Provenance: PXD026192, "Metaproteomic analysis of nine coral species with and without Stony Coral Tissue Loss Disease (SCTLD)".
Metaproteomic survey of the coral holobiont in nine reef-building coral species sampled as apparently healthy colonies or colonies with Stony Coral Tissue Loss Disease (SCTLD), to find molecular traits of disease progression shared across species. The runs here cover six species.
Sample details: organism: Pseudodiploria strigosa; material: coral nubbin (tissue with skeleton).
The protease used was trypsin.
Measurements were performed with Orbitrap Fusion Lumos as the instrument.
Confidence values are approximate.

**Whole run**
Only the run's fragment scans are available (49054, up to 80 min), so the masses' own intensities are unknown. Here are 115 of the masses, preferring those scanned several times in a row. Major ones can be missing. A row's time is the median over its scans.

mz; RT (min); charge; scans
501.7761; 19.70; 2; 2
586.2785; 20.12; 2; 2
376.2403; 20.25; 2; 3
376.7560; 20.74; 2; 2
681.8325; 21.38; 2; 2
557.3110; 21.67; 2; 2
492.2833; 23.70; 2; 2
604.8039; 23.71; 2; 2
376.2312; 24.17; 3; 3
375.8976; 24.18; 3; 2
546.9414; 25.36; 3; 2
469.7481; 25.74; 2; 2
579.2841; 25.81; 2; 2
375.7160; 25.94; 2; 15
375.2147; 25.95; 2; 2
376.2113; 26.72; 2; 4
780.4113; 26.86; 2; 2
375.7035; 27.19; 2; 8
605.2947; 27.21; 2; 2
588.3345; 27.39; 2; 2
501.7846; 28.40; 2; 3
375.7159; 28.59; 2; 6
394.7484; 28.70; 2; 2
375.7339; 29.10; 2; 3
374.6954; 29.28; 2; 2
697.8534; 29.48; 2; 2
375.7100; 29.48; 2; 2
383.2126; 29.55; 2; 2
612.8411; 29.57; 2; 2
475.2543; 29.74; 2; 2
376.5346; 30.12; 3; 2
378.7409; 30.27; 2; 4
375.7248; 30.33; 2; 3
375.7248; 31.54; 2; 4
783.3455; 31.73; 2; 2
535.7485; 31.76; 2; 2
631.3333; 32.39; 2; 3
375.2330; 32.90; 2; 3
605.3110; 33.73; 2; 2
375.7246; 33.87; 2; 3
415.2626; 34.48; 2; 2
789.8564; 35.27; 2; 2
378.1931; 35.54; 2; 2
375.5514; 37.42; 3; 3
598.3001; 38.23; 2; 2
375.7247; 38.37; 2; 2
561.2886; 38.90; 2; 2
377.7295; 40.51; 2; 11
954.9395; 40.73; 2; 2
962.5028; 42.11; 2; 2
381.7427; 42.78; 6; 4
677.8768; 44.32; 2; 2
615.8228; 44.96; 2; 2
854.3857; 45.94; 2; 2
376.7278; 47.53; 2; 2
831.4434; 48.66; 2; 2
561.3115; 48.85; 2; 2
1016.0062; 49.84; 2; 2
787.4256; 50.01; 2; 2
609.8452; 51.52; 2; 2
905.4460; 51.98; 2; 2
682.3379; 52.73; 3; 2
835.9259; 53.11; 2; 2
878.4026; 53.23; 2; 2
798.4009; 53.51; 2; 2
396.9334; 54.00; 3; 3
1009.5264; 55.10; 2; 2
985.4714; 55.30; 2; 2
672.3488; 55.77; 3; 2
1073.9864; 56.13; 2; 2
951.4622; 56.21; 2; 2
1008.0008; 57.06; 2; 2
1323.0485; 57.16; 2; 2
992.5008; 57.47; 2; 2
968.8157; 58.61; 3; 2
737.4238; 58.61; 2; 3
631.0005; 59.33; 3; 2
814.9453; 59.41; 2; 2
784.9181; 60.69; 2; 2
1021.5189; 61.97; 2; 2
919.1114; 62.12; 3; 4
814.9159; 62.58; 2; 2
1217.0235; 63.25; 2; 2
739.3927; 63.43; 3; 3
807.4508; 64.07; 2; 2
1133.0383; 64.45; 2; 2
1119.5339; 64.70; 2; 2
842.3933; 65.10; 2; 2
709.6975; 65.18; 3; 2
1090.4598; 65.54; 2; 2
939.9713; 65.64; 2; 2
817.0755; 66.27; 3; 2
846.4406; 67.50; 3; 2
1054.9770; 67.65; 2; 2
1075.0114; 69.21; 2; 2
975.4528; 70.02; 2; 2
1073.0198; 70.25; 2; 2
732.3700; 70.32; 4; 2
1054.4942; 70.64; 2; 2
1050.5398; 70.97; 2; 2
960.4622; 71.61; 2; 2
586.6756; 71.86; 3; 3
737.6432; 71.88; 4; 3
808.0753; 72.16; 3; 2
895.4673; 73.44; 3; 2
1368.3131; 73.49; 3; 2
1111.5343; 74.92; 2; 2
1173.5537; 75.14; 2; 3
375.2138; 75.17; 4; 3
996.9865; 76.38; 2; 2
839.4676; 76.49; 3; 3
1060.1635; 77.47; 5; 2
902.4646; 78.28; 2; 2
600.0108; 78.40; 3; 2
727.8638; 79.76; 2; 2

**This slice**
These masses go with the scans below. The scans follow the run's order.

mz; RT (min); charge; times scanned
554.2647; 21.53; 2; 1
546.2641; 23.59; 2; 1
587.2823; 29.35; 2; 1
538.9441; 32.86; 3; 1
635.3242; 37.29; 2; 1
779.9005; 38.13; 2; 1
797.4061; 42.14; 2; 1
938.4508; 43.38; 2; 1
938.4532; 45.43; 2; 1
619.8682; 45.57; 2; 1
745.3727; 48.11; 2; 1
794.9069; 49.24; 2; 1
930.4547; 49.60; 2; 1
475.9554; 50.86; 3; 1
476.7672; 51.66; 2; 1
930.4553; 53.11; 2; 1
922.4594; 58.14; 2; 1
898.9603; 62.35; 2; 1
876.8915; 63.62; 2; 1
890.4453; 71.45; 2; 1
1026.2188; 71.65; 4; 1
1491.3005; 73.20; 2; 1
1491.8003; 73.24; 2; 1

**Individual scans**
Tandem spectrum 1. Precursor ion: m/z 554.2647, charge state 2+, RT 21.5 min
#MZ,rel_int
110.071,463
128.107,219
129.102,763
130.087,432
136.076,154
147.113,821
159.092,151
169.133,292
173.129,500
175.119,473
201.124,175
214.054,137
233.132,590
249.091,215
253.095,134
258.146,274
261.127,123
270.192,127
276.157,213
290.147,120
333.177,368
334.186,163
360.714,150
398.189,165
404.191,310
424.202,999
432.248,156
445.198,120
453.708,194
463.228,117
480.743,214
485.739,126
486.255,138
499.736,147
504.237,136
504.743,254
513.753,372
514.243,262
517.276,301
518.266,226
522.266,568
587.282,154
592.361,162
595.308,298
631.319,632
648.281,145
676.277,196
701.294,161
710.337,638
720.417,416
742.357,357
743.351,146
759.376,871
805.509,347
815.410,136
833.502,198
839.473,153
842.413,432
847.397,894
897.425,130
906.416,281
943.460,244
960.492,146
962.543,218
Matched peaks: 424.202 y7++, 847.397 y7+, 147.113 y1+, 129.102 y1-H2O+, 710.337 y6+, 233.132 a2+, 522.266 parent-CH4SO++, 110.071 immonium H, 130.087 y1-NH3+, 333.177 y3+, 595.308 y5+, 258.146 y2-H2O+, 943.460 y8-NH3+, 480.743 y8++, 276.157 y2+, 676.277 b5+, 398.189 b3+, 334.186 b3-CH4SO+, 432.248 y4+, 136.076 immonium Y, 648.281 a5+, 261.127 b2+
Candidate peptides:
  M[Oxidation]LHDYVGEK	confident, 99%

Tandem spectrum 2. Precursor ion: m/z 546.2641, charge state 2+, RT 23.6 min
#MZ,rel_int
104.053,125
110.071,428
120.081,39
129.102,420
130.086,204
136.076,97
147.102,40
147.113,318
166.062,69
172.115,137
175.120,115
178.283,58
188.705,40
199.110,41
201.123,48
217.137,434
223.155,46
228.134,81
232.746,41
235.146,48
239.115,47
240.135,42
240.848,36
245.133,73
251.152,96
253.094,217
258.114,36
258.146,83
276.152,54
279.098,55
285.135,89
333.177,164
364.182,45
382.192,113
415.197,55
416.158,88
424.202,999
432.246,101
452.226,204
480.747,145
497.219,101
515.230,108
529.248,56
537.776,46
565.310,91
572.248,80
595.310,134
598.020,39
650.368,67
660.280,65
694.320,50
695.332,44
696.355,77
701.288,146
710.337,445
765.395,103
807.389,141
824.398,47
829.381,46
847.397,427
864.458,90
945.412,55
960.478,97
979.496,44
Against scan 1, the neutral mass is about 16.00 Da lighter. Recurring here: scan 1's y2+, y3+, y4+, y5+, y6+, y7+, y7++ and y8++. Moved by the same mass: scan 1's b2+ to 245.133, b3+ to 382.192, b5+ to 660.280.
Matched peaks: 424.202 y7++, 710.337 y6+, 217.137 a2+, 110.071 immonium H, 847.397 y7+, 129.102 y1-H2O+, 147.113 y1+, 253.094 internal HD, 130.086 y1-NH3+, 333.177 y3+, 480.747 y8++, 595.310 y5+, 104.053 immonium M, 382.192 b3+, 432.246 y4+, 497.219 b4+, 136.076 immonium Y, 960.478 y8+, 251.152 internal LH, 416.158 internal HDY, 258.146 y2-H2O+, 245.133 b2+, 660.280 b5+, 945.412 b8+, 415.197 y7-H2O++, 279.098 internal DY, 276.152 y2+, 223.155 internal LH-CO, 829.381 y7-H2O+, 364.182 b3-H2O+
Candidate peptides:
  MLHDYVGEK	confident, 99%

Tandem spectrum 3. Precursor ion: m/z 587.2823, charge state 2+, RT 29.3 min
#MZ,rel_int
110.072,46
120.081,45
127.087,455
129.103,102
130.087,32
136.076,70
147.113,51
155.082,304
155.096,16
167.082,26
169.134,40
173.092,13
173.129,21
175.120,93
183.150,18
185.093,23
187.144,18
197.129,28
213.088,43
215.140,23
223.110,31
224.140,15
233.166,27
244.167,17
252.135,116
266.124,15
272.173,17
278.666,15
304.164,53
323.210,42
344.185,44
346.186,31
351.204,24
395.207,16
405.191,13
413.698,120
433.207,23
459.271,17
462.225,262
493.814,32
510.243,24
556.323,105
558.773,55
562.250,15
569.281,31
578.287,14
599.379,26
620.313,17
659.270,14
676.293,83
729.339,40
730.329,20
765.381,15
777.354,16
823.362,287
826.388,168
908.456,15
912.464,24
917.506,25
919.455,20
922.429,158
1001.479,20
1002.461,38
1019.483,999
Matched peaks: 1019.483 y8+, 127.087 a2+, 155.082 b2+, 823.362 y6+, 922.429 y7+, 252.135 b3+, 175.120 y1+, 676.293 y5+, 558.773 y9++, 304.164 y2+, 120.081 immonium F, 323.210 a4+, 169.134 internal PV-CO, 1002.461 y8-NH3+, 197.129 internal PV, 351.204 b4+, 510.243 y8++, 433.207 y3+, 1001.479 y8-H2O+, 224.140 a3+, 562.250 y4+, 659.270 y5-NH3+
Candidate peptides:
  GPPVFNEQ[Deamidated]ER	confident, 99%

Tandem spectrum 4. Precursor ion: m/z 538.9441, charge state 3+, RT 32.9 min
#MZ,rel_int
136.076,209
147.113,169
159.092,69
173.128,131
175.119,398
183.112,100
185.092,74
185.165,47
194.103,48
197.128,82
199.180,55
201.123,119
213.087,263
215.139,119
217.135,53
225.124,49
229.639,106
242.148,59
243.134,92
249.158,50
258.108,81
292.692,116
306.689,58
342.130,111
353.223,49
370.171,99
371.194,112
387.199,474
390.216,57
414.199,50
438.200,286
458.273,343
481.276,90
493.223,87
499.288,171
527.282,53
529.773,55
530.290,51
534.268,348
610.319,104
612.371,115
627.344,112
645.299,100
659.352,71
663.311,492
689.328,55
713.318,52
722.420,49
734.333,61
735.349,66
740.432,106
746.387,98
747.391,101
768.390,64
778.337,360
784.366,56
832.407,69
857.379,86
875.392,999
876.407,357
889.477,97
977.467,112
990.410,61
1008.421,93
Matched peaks: 875.392 y7+, 663.311 y5+, 387.199 y3+, 175.119 y1+, 778.337 y6+, 534.268 y4+, 438.200 y7++, 213.087 internal PD, 499.288 b4+, 215.139 internal EL-CO, 612.371 b5+, 371.194 internal QEL, 342.130 internal PDE, 740.432 b6+, 645.299 y5-H2O+, 370.171 y3-NH3+, 243.134 internal EL, 481.276 b4-H2O+, 493.223 y8-H2O++, 857.379 y7-H2O+, 258.108 internal QE, 185.092 internal PD-CO, 242.148 internal LQ, 306.689 b5++, 225.124 internal EL-H2O, 353.223 b3-NH3+, 722.420 b6-H2O+, 194.103 y3++
Candidate peptides:
  LKQELQPDEFPDR	confident, 99%

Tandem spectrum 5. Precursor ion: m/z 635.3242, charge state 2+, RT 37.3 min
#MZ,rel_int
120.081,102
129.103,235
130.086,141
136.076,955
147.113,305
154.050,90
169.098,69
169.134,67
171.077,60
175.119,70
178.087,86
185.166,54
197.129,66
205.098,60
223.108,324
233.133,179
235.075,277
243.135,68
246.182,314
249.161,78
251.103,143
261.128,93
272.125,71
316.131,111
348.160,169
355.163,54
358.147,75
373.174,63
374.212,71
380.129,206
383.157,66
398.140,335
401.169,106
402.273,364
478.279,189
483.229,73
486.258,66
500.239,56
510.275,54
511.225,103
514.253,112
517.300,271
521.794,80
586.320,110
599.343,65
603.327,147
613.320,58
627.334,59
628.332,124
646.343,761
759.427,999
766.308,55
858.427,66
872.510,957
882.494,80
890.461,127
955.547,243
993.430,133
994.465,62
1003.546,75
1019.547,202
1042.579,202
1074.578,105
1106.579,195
Matched peaks: 759.427 y7+, 872.510 y8+, 136.076 immonium Y, 646.343 y6+, 402.273 y4+, 398.140 b3+, 223.108 a2+, 246.182 y2+, 147.113 y1+, 235.075 internal SM[Oxidation], 517.300 y5+, 955.547 y9-CH4SO+, 129.103 y1-H2O+, 380.129 b3-H2O+, 1042.579 y10-CH4SO+, 1019.547 y9+, 1106.579 y10+, 478.279 y9-CH4SO++, 233.133 internal M[Oxidation]L-CO, 348.160 internal SM[Oxidation]L, 603.327 parent-CH4SO++, 251.103 b2+, 130.086 y1-NH3+, 628.332 y6-H2O+, 401.169 internal EDGV, 511.225 b4+, 261.128 internal M[Oxidation]L, 483.229 a4+, 374.212 internal M[Oxidation]LI, 272.125 internal DGV, 243.135 internal IE, 510.275 y9++
Candidate peptides:
  YSM[Oxidation]LIEDGVVK	confident, 99%

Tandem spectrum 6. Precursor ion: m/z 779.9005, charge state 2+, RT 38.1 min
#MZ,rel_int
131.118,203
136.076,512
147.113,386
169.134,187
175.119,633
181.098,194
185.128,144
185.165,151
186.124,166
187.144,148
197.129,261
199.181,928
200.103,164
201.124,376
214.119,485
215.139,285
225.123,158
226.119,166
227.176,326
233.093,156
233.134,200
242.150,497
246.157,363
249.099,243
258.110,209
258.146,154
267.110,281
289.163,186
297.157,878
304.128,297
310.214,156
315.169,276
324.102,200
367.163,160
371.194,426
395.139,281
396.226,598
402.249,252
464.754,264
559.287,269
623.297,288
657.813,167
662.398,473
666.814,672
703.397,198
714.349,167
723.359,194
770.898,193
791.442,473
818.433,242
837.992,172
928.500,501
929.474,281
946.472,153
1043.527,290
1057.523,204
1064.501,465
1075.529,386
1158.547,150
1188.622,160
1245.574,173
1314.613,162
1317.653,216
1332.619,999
Matched peaks: 1332.619 y11+, 199.181 a2+, 666.814 y11++, 175.119 y1+, 396.226 y6++, 928.500 y7+, 791.442 y6+, 662.398 y5+, 201.124 internal IS, 227.176 b2+, 1043.527 y8+, 623.297 y10++, 267.110 internal HE, 464.754 y7++, 402.249 y3+, 249.099 internal HE-H2O, 723.359 y12++, 770.898 parent-H2O++, 289.163 y2+, 657.813 y11-H2O++, 714.349 y12-H2O++, 1314.613 y11-H2O+, 1158.547 y9+
Candidate peptides:
  LISSDDHEFIINR	confident, 99%

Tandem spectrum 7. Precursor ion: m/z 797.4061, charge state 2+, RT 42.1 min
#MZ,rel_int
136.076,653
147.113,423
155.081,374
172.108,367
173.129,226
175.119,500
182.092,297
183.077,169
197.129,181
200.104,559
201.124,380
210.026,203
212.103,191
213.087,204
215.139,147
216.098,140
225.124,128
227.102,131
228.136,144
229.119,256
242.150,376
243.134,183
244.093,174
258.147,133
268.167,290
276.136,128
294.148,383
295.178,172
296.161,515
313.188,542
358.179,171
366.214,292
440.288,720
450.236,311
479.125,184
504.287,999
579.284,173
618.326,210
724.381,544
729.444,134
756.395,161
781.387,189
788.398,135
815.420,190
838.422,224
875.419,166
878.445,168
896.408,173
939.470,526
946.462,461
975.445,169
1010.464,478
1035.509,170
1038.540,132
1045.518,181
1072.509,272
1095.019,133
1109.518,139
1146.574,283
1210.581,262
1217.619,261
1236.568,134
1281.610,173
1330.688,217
Matched peaks: 504.287 y4+, 440.288 y4-CH4SO+, 136.076 immonium Y, 200.104 b2+, 313.188 b3+, 296.161 b3-NH3+, 1010.464 y8+, 946.462 y8-CH4SO+, 147.113 y1+, 294.148 y2+, 201.124 internal TV, 172.108 a2+, 182.092 b2-H2O+, 366.214 b4-H2O+, 1146.574 y10-CH4SO+, 1072.509 b10-H2O+, 1210.581 y10+, 1217.619 y11-CH4SO+, 173.129 internal TV-CO, 618.326 y5+, 212.103 internal NP, 781.387 y6+, 896.408 y7+, 1281.610 y11+, 295.178 b3-H2O+, 358.179 internal PLM[Oxidation], 183.077 b2-NH3+, 1109.518 y9+, 788.398 parent-H2O++, 276.136 y2-H2O+
Candidate peptides:
  QALATVNDYNPLM[Oxidation]K	confident, 99%

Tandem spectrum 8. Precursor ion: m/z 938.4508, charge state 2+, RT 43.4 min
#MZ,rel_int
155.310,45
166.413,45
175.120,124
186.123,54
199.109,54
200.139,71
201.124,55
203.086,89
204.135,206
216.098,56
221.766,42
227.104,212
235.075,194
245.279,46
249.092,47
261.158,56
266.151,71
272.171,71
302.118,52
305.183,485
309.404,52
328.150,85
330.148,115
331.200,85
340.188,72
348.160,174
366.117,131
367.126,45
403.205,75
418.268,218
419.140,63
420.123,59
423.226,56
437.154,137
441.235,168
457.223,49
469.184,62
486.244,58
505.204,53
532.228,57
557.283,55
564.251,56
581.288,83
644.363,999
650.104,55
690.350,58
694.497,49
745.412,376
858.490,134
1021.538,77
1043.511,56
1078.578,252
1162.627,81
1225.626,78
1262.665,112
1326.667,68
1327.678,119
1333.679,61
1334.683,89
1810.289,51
Matched peaks: 644.363 y6+, 305.183 y3+, 745.412 y7+, 1078.578 y10+, 418.268 y4+, 227.104 internal PE, 204.135 y2+, 235.075 internal SM[Oxidation], 348.160 b3+, 441.235 internal ITPE, 437.154 internal SM[Oxidation]MA, 858.490 y8+, 366.117 internal SM[Oxidation]M, 330.148 b3-H2O+, 1262.665 y12-CH4SO+, 203.086 internal MA, 328.150 internal TPE, 1225.626 y11+, 340.188 internal PEI, 1326.667 y12+, 486.244 b5-CH4SO+, 690.350 y13-H2O++, 532.228 b5-H2O+, 201.124 b2+, 186.123 y2-H2O+, 199.109 internal TP, 249.092 internal TM[Oxidation]
Candidate peptides:
  ISM[Oxidation]MATM[Oxidation]GYITPEITGK	confident, 99%

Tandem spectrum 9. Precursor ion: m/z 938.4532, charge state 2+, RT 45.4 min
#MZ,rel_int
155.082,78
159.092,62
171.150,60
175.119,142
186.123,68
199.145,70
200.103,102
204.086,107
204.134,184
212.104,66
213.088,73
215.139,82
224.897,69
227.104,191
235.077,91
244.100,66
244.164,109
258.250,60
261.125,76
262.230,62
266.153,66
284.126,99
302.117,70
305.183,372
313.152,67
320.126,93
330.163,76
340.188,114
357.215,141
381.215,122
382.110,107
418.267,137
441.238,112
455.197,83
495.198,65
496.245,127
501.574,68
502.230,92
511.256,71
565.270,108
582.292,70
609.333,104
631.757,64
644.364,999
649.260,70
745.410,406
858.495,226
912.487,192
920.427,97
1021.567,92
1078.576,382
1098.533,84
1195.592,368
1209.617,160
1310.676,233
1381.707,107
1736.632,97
Same precursor as scan 8, but 2 min later. A modification may sit on another residue here, which would move the fragments between the two sites. The peaks in common include scan 8's y2+, y3+, y4+, y6+, y7+, y8+ and y10+.
Matched peaks: 644.364 y6+, 745.410 y7+, 1078.576 y10+, 305.183 y3+, 1310.676 y12+, 858.495 y8+, 227.104 internal PE, 204.134 y2+, 1209.617 y11+, 418.267 y4+, 340.188 internal PEI, 441.238 internal ITPE, 382.110 internal SM[Oxidation]M[Oxidation], 1381.707 y13+, 320.126 internal M[Oxidation]AT, 1021.567 y9+, 235.077 internal SM[Oxidation], 215.139 internal IT, 302.117 internal M[Oxidation]AT-H2O, 186.123 y2-H2O+, 495.198 b4+
Candidate peptides:
  ISM[Oxidation]M[Oxidation]ATMGYITPEITGK	confident, 99%

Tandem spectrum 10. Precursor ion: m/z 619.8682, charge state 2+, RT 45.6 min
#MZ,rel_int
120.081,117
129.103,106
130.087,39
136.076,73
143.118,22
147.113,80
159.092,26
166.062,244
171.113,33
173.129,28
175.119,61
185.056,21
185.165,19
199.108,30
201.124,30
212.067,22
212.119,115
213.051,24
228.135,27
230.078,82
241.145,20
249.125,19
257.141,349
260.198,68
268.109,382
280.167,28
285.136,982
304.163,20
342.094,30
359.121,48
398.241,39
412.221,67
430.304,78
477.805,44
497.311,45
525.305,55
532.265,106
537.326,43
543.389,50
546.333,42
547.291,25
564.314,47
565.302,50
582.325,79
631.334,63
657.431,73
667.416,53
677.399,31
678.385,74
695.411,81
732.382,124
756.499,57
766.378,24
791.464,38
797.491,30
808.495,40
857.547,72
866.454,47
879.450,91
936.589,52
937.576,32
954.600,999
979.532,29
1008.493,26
Matched peaks: 954.600 y9+, 285.136 b2+, 257.141 a2+, 120.081 immonium F, 129.103 y1-H2O+, 147.113 y1+, 582.325 internal PTVNLG, 430.304 y4+, 657.431 y6+, 857.547 y8+, 260.198 y2+, 412.221 internal PTVN, 756.499 y7+, 525.305 internal PTVNL, 936.589 y9-H2O+, 543.389 y5+, 866.454 b8+, 477.805 y9++, 537.326 y10-H2O++, 546.333 y10++, 130.087 y1-NH3+, 398.241 internal NLGI, 171.113 internal LG, 937.576 y9-NH3+, 199.108 internal PT, 201.124 internal TV, 979.532 b9+, 173.129 internal TV-CO, 228.135 internal NL, 143.118 internal LG-CO
Candidate peptides:
  FHPTVNLGILK	confident, 99%

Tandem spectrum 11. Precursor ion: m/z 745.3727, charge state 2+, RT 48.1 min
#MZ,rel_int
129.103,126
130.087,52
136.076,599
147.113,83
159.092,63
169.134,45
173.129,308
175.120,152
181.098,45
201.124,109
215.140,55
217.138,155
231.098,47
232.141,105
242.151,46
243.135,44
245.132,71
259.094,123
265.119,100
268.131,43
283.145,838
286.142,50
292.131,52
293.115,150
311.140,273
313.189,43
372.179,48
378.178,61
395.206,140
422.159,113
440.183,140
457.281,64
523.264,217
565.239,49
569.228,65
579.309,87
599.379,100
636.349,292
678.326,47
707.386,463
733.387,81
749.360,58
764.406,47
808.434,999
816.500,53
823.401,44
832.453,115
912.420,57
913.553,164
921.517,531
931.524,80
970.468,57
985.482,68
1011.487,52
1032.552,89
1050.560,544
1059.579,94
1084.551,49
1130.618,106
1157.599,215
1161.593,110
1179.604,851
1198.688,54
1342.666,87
Matched peaks: 808.434 y7+, 1179.604 y10+, 283.145 a2+, 136.076 immonium Y, 1050.560 y9+, 921.517 y8+, 707.386 y6+, 636.349 y5+, 311.140 b2+, 523.264 y4+, 175.120 y1+, 293.115 internal YE, 440.183 b3+, 395.206 y3+, 259.094 internal EE, 422.159 internal YEE, 1161.593 y10-H2O+, 232.141 y2+, 265.119 internal YE-CO, 1032.552 y9-H2O+, 1342.666 y11+, 569.228 b4+, 378.178 y3-NH3+, 215.140 internal LT, 292.131 internal QY, 372.179 internal EEL, 231.098 internal EE-CO, 242.151 internal IQ, 243.135 internal EL, 313.189 internal AIQ
Candidate peptides:
  FYEELTAIQYGR	confident, 99%

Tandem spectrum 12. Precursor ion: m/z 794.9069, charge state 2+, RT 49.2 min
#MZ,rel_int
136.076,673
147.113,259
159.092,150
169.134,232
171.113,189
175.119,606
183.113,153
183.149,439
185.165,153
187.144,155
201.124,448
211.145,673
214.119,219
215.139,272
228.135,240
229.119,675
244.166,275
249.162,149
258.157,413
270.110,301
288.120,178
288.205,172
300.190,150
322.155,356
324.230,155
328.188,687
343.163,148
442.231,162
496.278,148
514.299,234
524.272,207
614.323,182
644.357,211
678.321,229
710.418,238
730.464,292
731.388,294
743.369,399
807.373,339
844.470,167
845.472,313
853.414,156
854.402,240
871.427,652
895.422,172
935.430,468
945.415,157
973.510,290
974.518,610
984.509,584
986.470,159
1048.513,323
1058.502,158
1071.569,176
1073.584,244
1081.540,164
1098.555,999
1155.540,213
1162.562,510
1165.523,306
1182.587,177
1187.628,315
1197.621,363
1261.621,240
Matched peaks: 1098.555 y9-CH4SO+, 328.188 b3+, 229.119 b2+, 871.427 y7-CH4SO+, 175.119 y1+, 984.509 y8-CH4SO+, 1162.562 y9+, 935.430 y7+, 201.124 a2+, 258.157 y2-CH4SO+, 743.369 y6-CH4SO+, 1197.621 y10-CH4SO+, 322.155 y2+, 807.373 y6+, 1048.513 y8+, 1261.621 y10+, 678.321 y5+, 524.272 b5-NH3+, 300.190 a3+
Candidate peptides:
  LDVVNLQEQLDM[Oxidation]R	confident, 99%

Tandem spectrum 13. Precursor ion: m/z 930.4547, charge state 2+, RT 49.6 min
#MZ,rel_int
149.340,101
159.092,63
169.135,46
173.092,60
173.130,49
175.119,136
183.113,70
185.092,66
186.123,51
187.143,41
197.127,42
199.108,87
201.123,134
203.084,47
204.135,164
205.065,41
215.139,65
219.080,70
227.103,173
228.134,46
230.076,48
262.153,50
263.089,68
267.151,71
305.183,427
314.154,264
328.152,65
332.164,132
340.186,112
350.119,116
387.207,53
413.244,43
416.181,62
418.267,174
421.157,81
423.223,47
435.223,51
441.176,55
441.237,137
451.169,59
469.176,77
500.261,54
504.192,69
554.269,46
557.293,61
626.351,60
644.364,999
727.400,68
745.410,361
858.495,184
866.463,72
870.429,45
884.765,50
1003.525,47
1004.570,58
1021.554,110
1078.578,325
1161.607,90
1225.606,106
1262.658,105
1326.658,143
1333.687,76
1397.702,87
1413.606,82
Against scan 8, this peptide measures about 15.99 Da lighter. Shared peaks include that scan's y3+, y4+, y6+, y7+, y8+, y10+, y11+ and y12+. Moved by the same mass: that scan's b3+ to 332.164.
Matched peaks: 644.364 y6+, 305.183 y3+, 745.410 y7+, 1078.578 y10+, 314.154 b3-H2O+, 858.495 y8+, 418.267 y4+, 227.103 internal PE, 204.135 y2+, 1326.658 y12+, 441.237 internal ITPE, 201.123 b2+, 332.164 b3+, 350.119 internal SMM, 340.186 internal PEI, 1021.554 y9+, 1225.606 y11+, 1262.658 y12-CH4SO+, 1397.702 y13+, 199.108 internal TP, 421.157 internal SMMA, 469.176 internal TM[Oxidation]GY, 219.080 internal SM, 183.113 b2-H2O+, 727.400 y7-H2O+, 263.089 internal MM, 215.139 internal IT, 328.152 internal TPE, 173.092 internal AT, 626.351 y6-H2O+, 451.169 internal MATM[Oxidation], 435.223 internal GYIT, 186.123 y2-H2O+, 173.130 a2+, 203.084 internal MA, 197.127 internal IT-H2O, 187.143 internal IT-CO, 205.065 internal M[Oxidation]G
Candidate peptides:
  ISMMATM[Oxidation]GYITPEITGK	confident, 99%

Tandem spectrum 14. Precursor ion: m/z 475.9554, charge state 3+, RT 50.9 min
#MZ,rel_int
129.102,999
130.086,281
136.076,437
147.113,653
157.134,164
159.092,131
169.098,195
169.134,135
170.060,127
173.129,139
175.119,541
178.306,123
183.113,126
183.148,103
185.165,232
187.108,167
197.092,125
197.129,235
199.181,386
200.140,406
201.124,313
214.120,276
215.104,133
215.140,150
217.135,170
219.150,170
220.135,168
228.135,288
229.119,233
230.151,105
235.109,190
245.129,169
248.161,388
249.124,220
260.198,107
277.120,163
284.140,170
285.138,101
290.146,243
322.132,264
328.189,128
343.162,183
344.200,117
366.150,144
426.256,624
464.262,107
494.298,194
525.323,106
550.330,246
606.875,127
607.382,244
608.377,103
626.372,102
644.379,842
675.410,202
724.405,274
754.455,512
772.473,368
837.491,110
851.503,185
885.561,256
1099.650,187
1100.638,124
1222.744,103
Matched peaks: 129.102 y1-H2O+, 644.379 y5+, 147.113 y1+, 754.455 y6-H2O+, 248.161 y2+, 772.473 y6+, 130.086 y1-NH3+, 214.120 b2+, 885.561 y7+, 550.330 y9++, 1099.650 y9+, 343.162 internal NLD, 159.092 immonium W, 328.189 internal LDV, 606.875 y10++, 197.092 b2-NH3+, 525.323 internal IKPW, 230.151 y2-H2O+, 626.372 y5-H2O+
Candidate peptides:
  VNLDVIKPWITK	confident, 98%

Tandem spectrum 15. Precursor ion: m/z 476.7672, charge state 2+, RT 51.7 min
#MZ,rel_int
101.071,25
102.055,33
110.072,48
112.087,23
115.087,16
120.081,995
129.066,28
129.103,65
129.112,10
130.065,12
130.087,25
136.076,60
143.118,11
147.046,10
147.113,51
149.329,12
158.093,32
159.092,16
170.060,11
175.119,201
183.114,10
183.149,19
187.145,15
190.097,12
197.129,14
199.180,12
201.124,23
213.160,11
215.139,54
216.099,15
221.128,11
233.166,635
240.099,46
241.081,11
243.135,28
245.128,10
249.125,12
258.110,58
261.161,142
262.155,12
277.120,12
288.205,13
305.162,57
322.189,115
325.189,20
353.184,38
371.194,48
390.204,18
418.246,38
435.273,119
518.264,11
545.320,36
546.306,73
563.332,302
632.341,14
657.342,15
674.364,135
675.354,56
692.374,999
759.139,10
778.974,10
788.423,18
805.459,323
Matched peaks: 692.374 y5+, 120.081 immonium F, 233.166 a2+, 805.459 y6+, 563.332 y4+, 175.119 y1+, 261.161 b2+, 674.364 y5-H2O+, 435.273 y3+, 322.189 y2+, 546.306 y4-NH3+, 258.110 internal EQ, 305.162 y2-NH3+, 675.354 y5-NH3+, 215.139 internal LE-CO, 371.194 internal LEQ, 240.099 internal EQ-H2O, 418.246 y3-NH3+, 353.184 internal LEQ-H2O, 545.320 y4-H2O+, 102.055 immonium E, 158.093 y1-NH3+, 243.135 internal LE, 101.071 immonium Q, 112.087 immonium R-NH3, 390.204 b3+, 518.264 b4+
Candidate peptides:
  FLEQIFR	possible, 45%
  FLEQLFR	possible, 45%

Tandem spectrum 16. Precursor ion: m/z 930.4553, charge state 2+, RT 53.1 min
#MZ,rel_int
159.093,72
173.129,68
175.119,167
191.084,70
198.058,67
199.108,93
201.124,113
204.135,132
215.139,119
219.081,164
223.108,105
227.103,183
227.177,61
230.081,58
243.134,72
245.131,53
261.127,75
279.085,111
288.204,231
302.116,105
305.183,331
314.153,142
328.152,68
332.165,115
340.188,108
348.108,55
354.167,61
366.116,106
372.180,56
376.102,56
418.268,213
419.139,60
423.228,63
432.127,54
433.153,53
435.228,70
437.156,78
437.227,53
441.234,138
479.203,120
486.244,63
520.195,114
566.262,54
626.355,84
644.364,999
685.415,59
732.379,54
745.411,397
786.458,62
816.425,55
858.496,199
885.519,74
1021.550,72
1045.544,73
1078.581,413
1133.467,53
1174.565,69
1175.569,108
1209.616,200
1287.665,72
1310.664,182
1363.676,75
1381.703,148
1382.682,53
The same precursor as scan 13, but 4 min later. A modification may sit on another residue here, which would move the fragments between the two sites. Recurring here: that scan's y2+, y3+, y4+, y6+, y7+, y8+, y9+ and y10+.
Matched peaks: 644.364 y6+, 1078.581 y10+, 745.411 y7+, 305.183 y3+, 418.268 y4+, 1209.616 y11+, 858.496 y8+, 227.103 internal PE, 1310.664 y12+, 219.081 internal SM, 1381.703 y13+, 314.153 b3-H2O+, 441.234 internal ITPE, 204.135 y2+, 479.203 b4+, 215.139 internal IT, 332.165 b3+, 201.124 b2+, 279.085 internal MM[Oxidation], 340.188 internal PEI, 366.116 internal SMM[Oxidation], 199.108 internal TP, 626.355 y6-H2O+, 437.156 internal SMM[Oxidation]A, 1021.550 y9+, 243.134 internal EI, 435.228 internal GYIT, 191.084 internal SM-CO, 173.129 a2+, 328.152 internal TPE, 348.108 internal SMM[Oxidation]-H2O
Candidate peptides:
  ISMM[Oxidation]ATMGYITPEITGK	confident, 99%

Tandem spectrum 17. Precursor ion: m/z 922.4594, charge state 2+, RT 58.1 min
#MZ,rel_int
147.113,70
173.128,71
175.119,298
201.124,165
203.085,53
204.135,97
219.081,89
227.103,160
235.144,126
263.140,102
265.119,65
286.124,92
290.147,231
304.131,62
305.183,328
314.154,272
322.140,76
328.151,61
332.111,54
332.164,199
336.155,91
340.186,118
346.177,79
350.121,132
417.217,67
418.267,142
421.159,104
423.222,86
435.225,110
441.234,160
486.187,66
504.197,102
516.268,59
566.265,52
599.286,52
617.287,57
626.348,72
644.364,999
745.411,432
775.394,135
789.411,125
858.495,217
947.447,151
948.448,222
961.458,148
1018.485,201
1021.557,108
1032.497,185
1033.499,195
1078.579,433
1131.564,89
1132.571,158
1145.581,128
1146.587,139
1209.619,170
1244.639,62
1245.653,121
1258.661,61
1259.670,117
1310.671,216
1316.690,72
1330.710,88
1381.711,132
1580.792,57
Against scan 13, the neutral mass is about 15.99 Da lighter. The peaks in common include that scan's y2+, y3+, y4+, y6+, y7+, y8+, y9+ and y10+. Moved by the same mass: scan 13's y11+ to 1209.619, y12+ to 1310.671, y13+ to 1381.711.
Matched peaks: 644.364 y6+, 1078.579 y10+, 745.411 y7+, 305.183 y3+, 314.154 b3-H2O+, 858.495 y8+, 1310.671 y12+, 332.164 b3+, 1209.619 y11+, 201.124 b2+, 227.103 internal PE, 441.234 internal ITPE, 418.267 y4+, 1381.711 y13+, 350.121 internal SMM, 340.186 internal PEI, 435.225 internal GYIT, 1021.557 y9+, 421.159 internal SMMA, 204.135 y2+, 286.124 internal MAT-H2O, 219.081 internal SM, 626.348 y6-H2O+, 173.128 a2+, 147.113 y1+, 304.131 internal MAT, 328.151 internal TPE, 332.111 internal SMM-H2O, 203.085 internal MA
Candidate peptides:
  ISMMATMGYITPEITGK	confident, 99%

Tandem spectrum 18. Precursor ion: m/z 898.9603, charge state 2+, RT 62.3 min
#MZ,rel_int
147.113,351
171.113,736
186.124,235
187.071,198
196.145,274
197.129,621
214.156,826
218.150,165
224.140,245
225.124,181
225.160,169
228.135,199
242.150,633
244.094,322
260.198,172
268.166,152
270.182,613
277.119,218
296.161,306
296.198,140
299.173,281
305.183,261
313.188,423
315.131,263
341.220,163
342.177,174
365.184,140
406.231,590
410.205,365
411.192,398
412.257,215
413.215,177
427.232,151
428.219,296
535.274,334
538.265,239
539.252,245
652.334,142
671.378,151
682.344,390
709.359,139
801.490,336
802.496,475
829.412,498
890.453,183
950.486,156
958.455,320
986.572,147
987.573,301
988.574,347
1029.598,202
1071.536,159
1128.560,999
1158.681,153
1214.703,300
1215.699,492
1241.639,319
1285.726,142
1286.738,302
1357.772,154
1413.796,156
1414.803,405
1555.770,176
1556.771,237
Matched peaks: 1128.560 y10+, 214.156 a2+, 171.113 internal LG, 242.150 b2+, 406.231 y4+, 829.412 y7+, 313.188 b3+, 411.192 b4-NH3+, 682.344 y6+, 410.205 b4-H2O+, 147.113 y1+, 535.274 y5+, 244.094 internal DQ, 958.455 y8+, 1241.639 y11+, 296.161 b3-NH3+, 428.219 b4+, 299.173 internal QLG, 315.131 internal ADQ, 305.183 y3+, 224.140 b2-H2O+, 539.252 b5-NH3+, 538.265 b5-H2O+, 1556.771 y14+ isotope, 277.119 internal EF, 412.257 internal QLGL, 187.071 internal AD, 890.453 parent-NH3++, 225.124 b2-NH3+, 1555.770 y14+, 218.150 y2+, 1071.536 y9+, 652.334 b6-NH3+, 709.359 b7-NH3+
Candidate peptides:
  QLADQLGLEFFETSAK	confident, 99%

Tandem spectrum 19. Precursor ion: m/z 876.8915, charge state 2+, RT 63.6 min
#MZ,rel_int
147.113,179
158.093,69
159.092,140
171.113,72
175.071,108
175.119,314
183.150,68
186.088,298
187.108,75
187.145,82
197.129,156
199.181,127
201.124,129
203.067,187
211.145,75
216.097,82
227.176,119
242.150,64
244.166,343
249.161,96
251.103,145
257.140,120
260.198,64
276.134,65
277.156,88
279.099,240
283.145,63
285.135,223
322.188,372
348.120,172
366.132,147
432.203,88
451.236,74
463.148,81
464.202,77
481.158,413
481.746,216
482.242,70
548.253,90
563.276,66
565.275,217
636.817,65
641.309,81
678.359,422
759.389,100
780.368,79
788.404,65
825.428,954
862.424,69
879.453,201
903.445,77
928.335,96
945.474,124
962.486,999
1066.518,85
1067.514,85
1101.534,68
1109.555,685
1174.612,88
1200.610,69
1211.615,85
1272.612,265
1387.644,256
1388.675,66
Matched peaks: 962.486 y7+, 825.428 y6+, 1109.555 y8+, 678.359 y5+, 481.158 b4+, 322.188 y2+, 175.119 y1+, 1272.612 y9+, 1387.644 y10+, 279.099 internal YD, 285.135 internal FH, 565.275 y4+, 481.746 y7++, 203.067 b2+, 348.120 b3-H2O+, 366.132 b3+, 251.103 internal SY, 257.140 internal FH-CO, 175.071 a2+, 548.253 y4-NH3+, 432.203 internal FHF, 463.148 b4-H2O+, 158.093 y1-NH3+, 636.817 y9++
Candidate peptides:
  DSYDYFHFLNEFR	confident, 99%

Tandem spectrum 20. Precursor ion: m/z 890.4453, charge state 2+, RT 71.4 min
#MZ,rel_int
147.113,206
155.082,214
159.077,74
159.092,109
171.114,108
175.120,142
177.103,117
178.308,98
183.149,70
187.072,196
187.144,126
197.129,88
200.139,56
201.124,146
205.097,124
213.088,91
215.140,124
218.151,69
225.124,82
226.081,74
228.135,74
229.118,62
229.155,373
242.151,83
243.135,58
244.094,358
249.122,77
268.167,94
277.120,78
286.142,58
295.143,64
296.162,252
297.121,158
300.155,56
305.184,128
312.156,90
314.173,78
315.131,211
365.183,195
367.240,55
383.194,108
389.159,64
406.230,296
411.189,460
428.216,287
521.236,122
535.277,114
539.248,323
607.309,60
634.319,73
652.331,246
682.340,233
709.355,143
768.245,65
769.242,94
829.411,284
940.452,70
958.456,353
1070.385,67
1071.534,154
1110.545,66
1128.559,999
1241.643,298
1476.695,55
Compared with scan 18, this peptide measures about 17.03 Da lighter. The peaks in common include scan 18's y4+, y5+, y6+, y7+, y8+, y9+, y10+ and y11+. Shifted by that mass: that scan's b2+ to 225.124, b3+ to 296.162, b4+ to 411.189.
Matched peaks: 1128.559 y10+, 411.189 b4+, 244.094 internal DQ, 958.456 y8+, 539.248 b5+, 1241.643 y11+, 406.230 y4+, 428.216 internal LADQ, 829.411 y7+, 296.162 b3+, 652.331 b6+, 682.340 y6+, 315.131 internal ADQ, 147.113 y1+, 187.072 internal AD, 1071.534 y9+, 201.124 y2-NH3+, 709.355 b7+, 305.184 y3+, 215.140 internal LE-CO, 521.236 b5-H2O+, 535.277 y5+, 383.194 a4+, 171.114 internal LG, 268.167 a3+, 197.129 a2+, 242.151 internal QL, 225.124 b2+, 277.120 internal EF, 249.122 internal EF-CO, 159.077 internal SA, 634.319 b6-H2O+, 940.452 y8-H2O+, 218.151 y2+, 1110.545 y10-H2O+, 295.143 internal FF, 243.135 internal LE, 300.155 internal LAD, 200.139 y2-H2O+
Candidate peptides:
  [Gln->pyro-Glu]-QLADQLGLEFFETSAK	confident, 99%

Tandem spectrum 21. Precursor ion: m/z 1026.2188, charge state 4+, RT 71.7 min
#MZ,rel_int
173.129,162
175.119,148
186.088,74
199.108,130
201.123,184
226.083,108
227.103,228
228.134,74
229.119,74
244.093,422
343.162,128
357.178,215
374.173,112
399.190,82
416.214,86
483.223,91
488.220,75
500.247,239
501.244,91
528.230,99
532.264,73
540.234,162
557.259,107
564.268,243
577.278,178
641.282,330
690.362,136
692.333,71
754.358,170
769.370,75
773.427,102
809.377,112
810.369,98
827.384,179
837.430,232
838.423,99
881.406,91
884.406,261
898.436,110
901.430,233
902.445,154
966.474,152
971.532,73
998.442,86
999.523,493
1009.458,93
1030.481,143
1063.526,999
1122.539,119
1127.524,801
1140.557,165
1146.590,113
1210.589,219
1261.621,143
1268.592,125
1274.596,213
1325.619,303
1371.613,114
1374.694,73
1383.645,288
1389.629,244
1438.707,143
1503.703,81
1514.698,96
Matched peaks: 1063.526 y9-CH4SO+, 1127.524 y9+, 244.093 internal QD, 641.282 y5+, 1325.619 y11-CH4SO+, 1383.645 b13+, 884.406 y7-NH3+, 1389.629 y11+, 564.268 y9++, 500.247 b5+, 901.430 y7+, 837.430 y7-CH4SO+, 227.103 internal PE, 357.178 internal LQD, 1274.596 y10+, 201.123 b2+, 827.384 b8+, 577.278 y5-CH4SO+, 754.358 y6+, 1140.557 b11+, 173.129 a2+, 540.234 y4+, 966.474 y8-CH4SO+, 175.119 y1+, 1030.481 y8+, 1438.707 y12-CH4SO+, 690.362 y6-CH4SO+, 199.108 internal PT, 343.162 internal NEV, 1268.592 b12+, 1122.539 b11-H2O+, 1371.613 y11-H2O+, 374.173 internal FPE, 809.377 b8-H2O+, 898.436 b9+, 528.230 internal PTEAE, 810.369 b8-NH3+, 1514.698 b14+, 1009.458 y18++, 483.223 b5-NH3+, 881.406 b9-NH3+, 399.190 internal PTEA, 488.220 internal LQDM, 229.119 internal EV, 228.134 internal IN, 186.088 internal GQ, 532.264 y9-CH4SO++
Candidate peptides:
  SLGQNPTEAELQDMINEVDADGNGTIDFPEFLTM[Oxidation]M[Oxidation]AR	confident, 99%

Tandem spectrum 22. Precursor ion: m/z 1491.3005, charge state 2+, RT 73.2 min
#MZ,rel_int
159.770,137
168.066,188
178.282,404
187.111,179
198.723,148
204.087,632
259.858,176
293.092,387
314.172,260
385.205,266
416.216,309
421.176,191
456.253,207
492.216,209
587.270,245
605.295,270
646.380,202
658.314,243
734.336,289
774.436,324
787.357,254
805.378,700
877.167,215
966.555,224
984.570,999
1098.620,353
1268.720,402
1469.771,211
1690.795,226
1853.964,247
Matched peaks: 984.570 y9+, 805.378 b8+, 1268.720 y12+, 1098.620 y10+, 774.436 y7+, 734.336 b7+, 605.295 b6+, 314.172 internal ALE, 787.357 b8-H2O+, 1853.964 y18+, 966.555 y9-H2O+, 1469.771 y14+, 492.216 b5+, 646.380 y6+, 421.176 b4+
Candidate peptides:
  AFSDALEAIPLALAENSGLNPIQTVADIK	probable, 90%

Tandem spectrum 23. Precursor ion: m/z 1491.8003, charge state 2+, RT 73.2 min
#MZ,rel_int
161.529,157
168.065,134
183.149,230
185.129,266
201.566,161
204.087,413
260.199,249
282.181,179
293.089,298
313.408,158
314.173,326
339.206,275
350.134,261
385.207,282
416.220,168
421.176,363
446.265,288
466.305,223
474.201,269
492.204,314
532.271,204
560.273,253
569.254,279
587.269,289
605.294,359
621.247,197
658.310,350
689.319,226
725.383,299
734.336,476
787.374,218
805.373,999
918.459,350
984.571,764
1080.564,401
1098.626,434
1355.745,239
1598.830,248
Matched peaks: 805.373 b8+, 984.571 y9+, 734.336 b7+, 1098.626 y10+, 421.176 b4+, 605.294 b6+, 918.459 b9+, 314.173 internal ALE, 492.204 b5+, 446.265 y4+, 385.207 internal ALEA, 339.206 internal PIQ, 474.201 b5-H2O+, 185.129 internal AL, 350.134 internal FSD, 260.199 y2+, 1598.830 y15+, 1355.745 y13+, 466.305 internal PLALA, 787.374 b8-H2O+, 282.181 internal AIP
Candidate peptides:
  AFSDALEAIPLALAENSGLNPIQTVADIK via the M+1 peak	probable, 90%

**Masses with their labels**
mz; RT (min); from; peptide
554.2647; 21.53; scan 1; M[Oxidation]LHDYVGEK
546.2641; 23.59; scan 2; MLHDYVGEK
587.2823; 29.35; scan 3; GPPVFNEQ[Deamidated]ER
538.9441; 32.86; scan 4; LKQELQPDEFPDR
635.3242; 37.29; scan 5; YSM[Oxidation]LIEDGVVK
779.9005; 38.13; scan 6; LISSDDHEFIINR
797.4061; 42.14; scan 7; QALATVNDYNPLM[Oxidation]K
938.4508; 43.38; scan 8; ISM[Oxidation]MATM[Oxidation]GYITPEITGK
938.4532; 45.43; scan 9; ISM[Oxidation]M[Oxidation]ATMGYITPEITGK
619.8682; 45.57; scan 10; FHPTVNLGILK
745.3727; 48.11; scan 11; FYEELTAIQYGR
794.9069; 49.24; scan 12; LDVVNLQEQLDM[Oxidation]R
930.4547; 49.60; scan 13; ISMMATM[Oxidation]GYITPEITGK
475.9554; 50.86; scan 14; VNLDVIKPWITK
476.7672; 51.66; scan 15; FLEQIFR (I or L uncertain)
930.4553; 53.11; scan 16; ISMM[Oxidation]ATMGYITPEITGK
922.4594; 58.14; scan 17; ISMMATMGYITPEITGK
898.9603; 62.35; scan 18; QLADQLGLEFFETSAK
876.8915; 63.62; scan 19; DSYDYFHFLNEFR
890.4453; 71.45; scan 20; [Gln->pyro-Glu]-QLADQLGLEFFETSAK
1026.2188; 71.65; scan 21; SLGQNPTEAELQDMINEVDADGNGTIDFPEFLTM[Oxidation]M[Oxidation]AR
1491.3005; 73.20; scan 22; AFSDALEAIPLALAENSGLNPIQTVADIK
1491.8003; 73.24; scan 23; AFSDALEAIPLALAENSGLNPIQTVADIK via the M+1 peak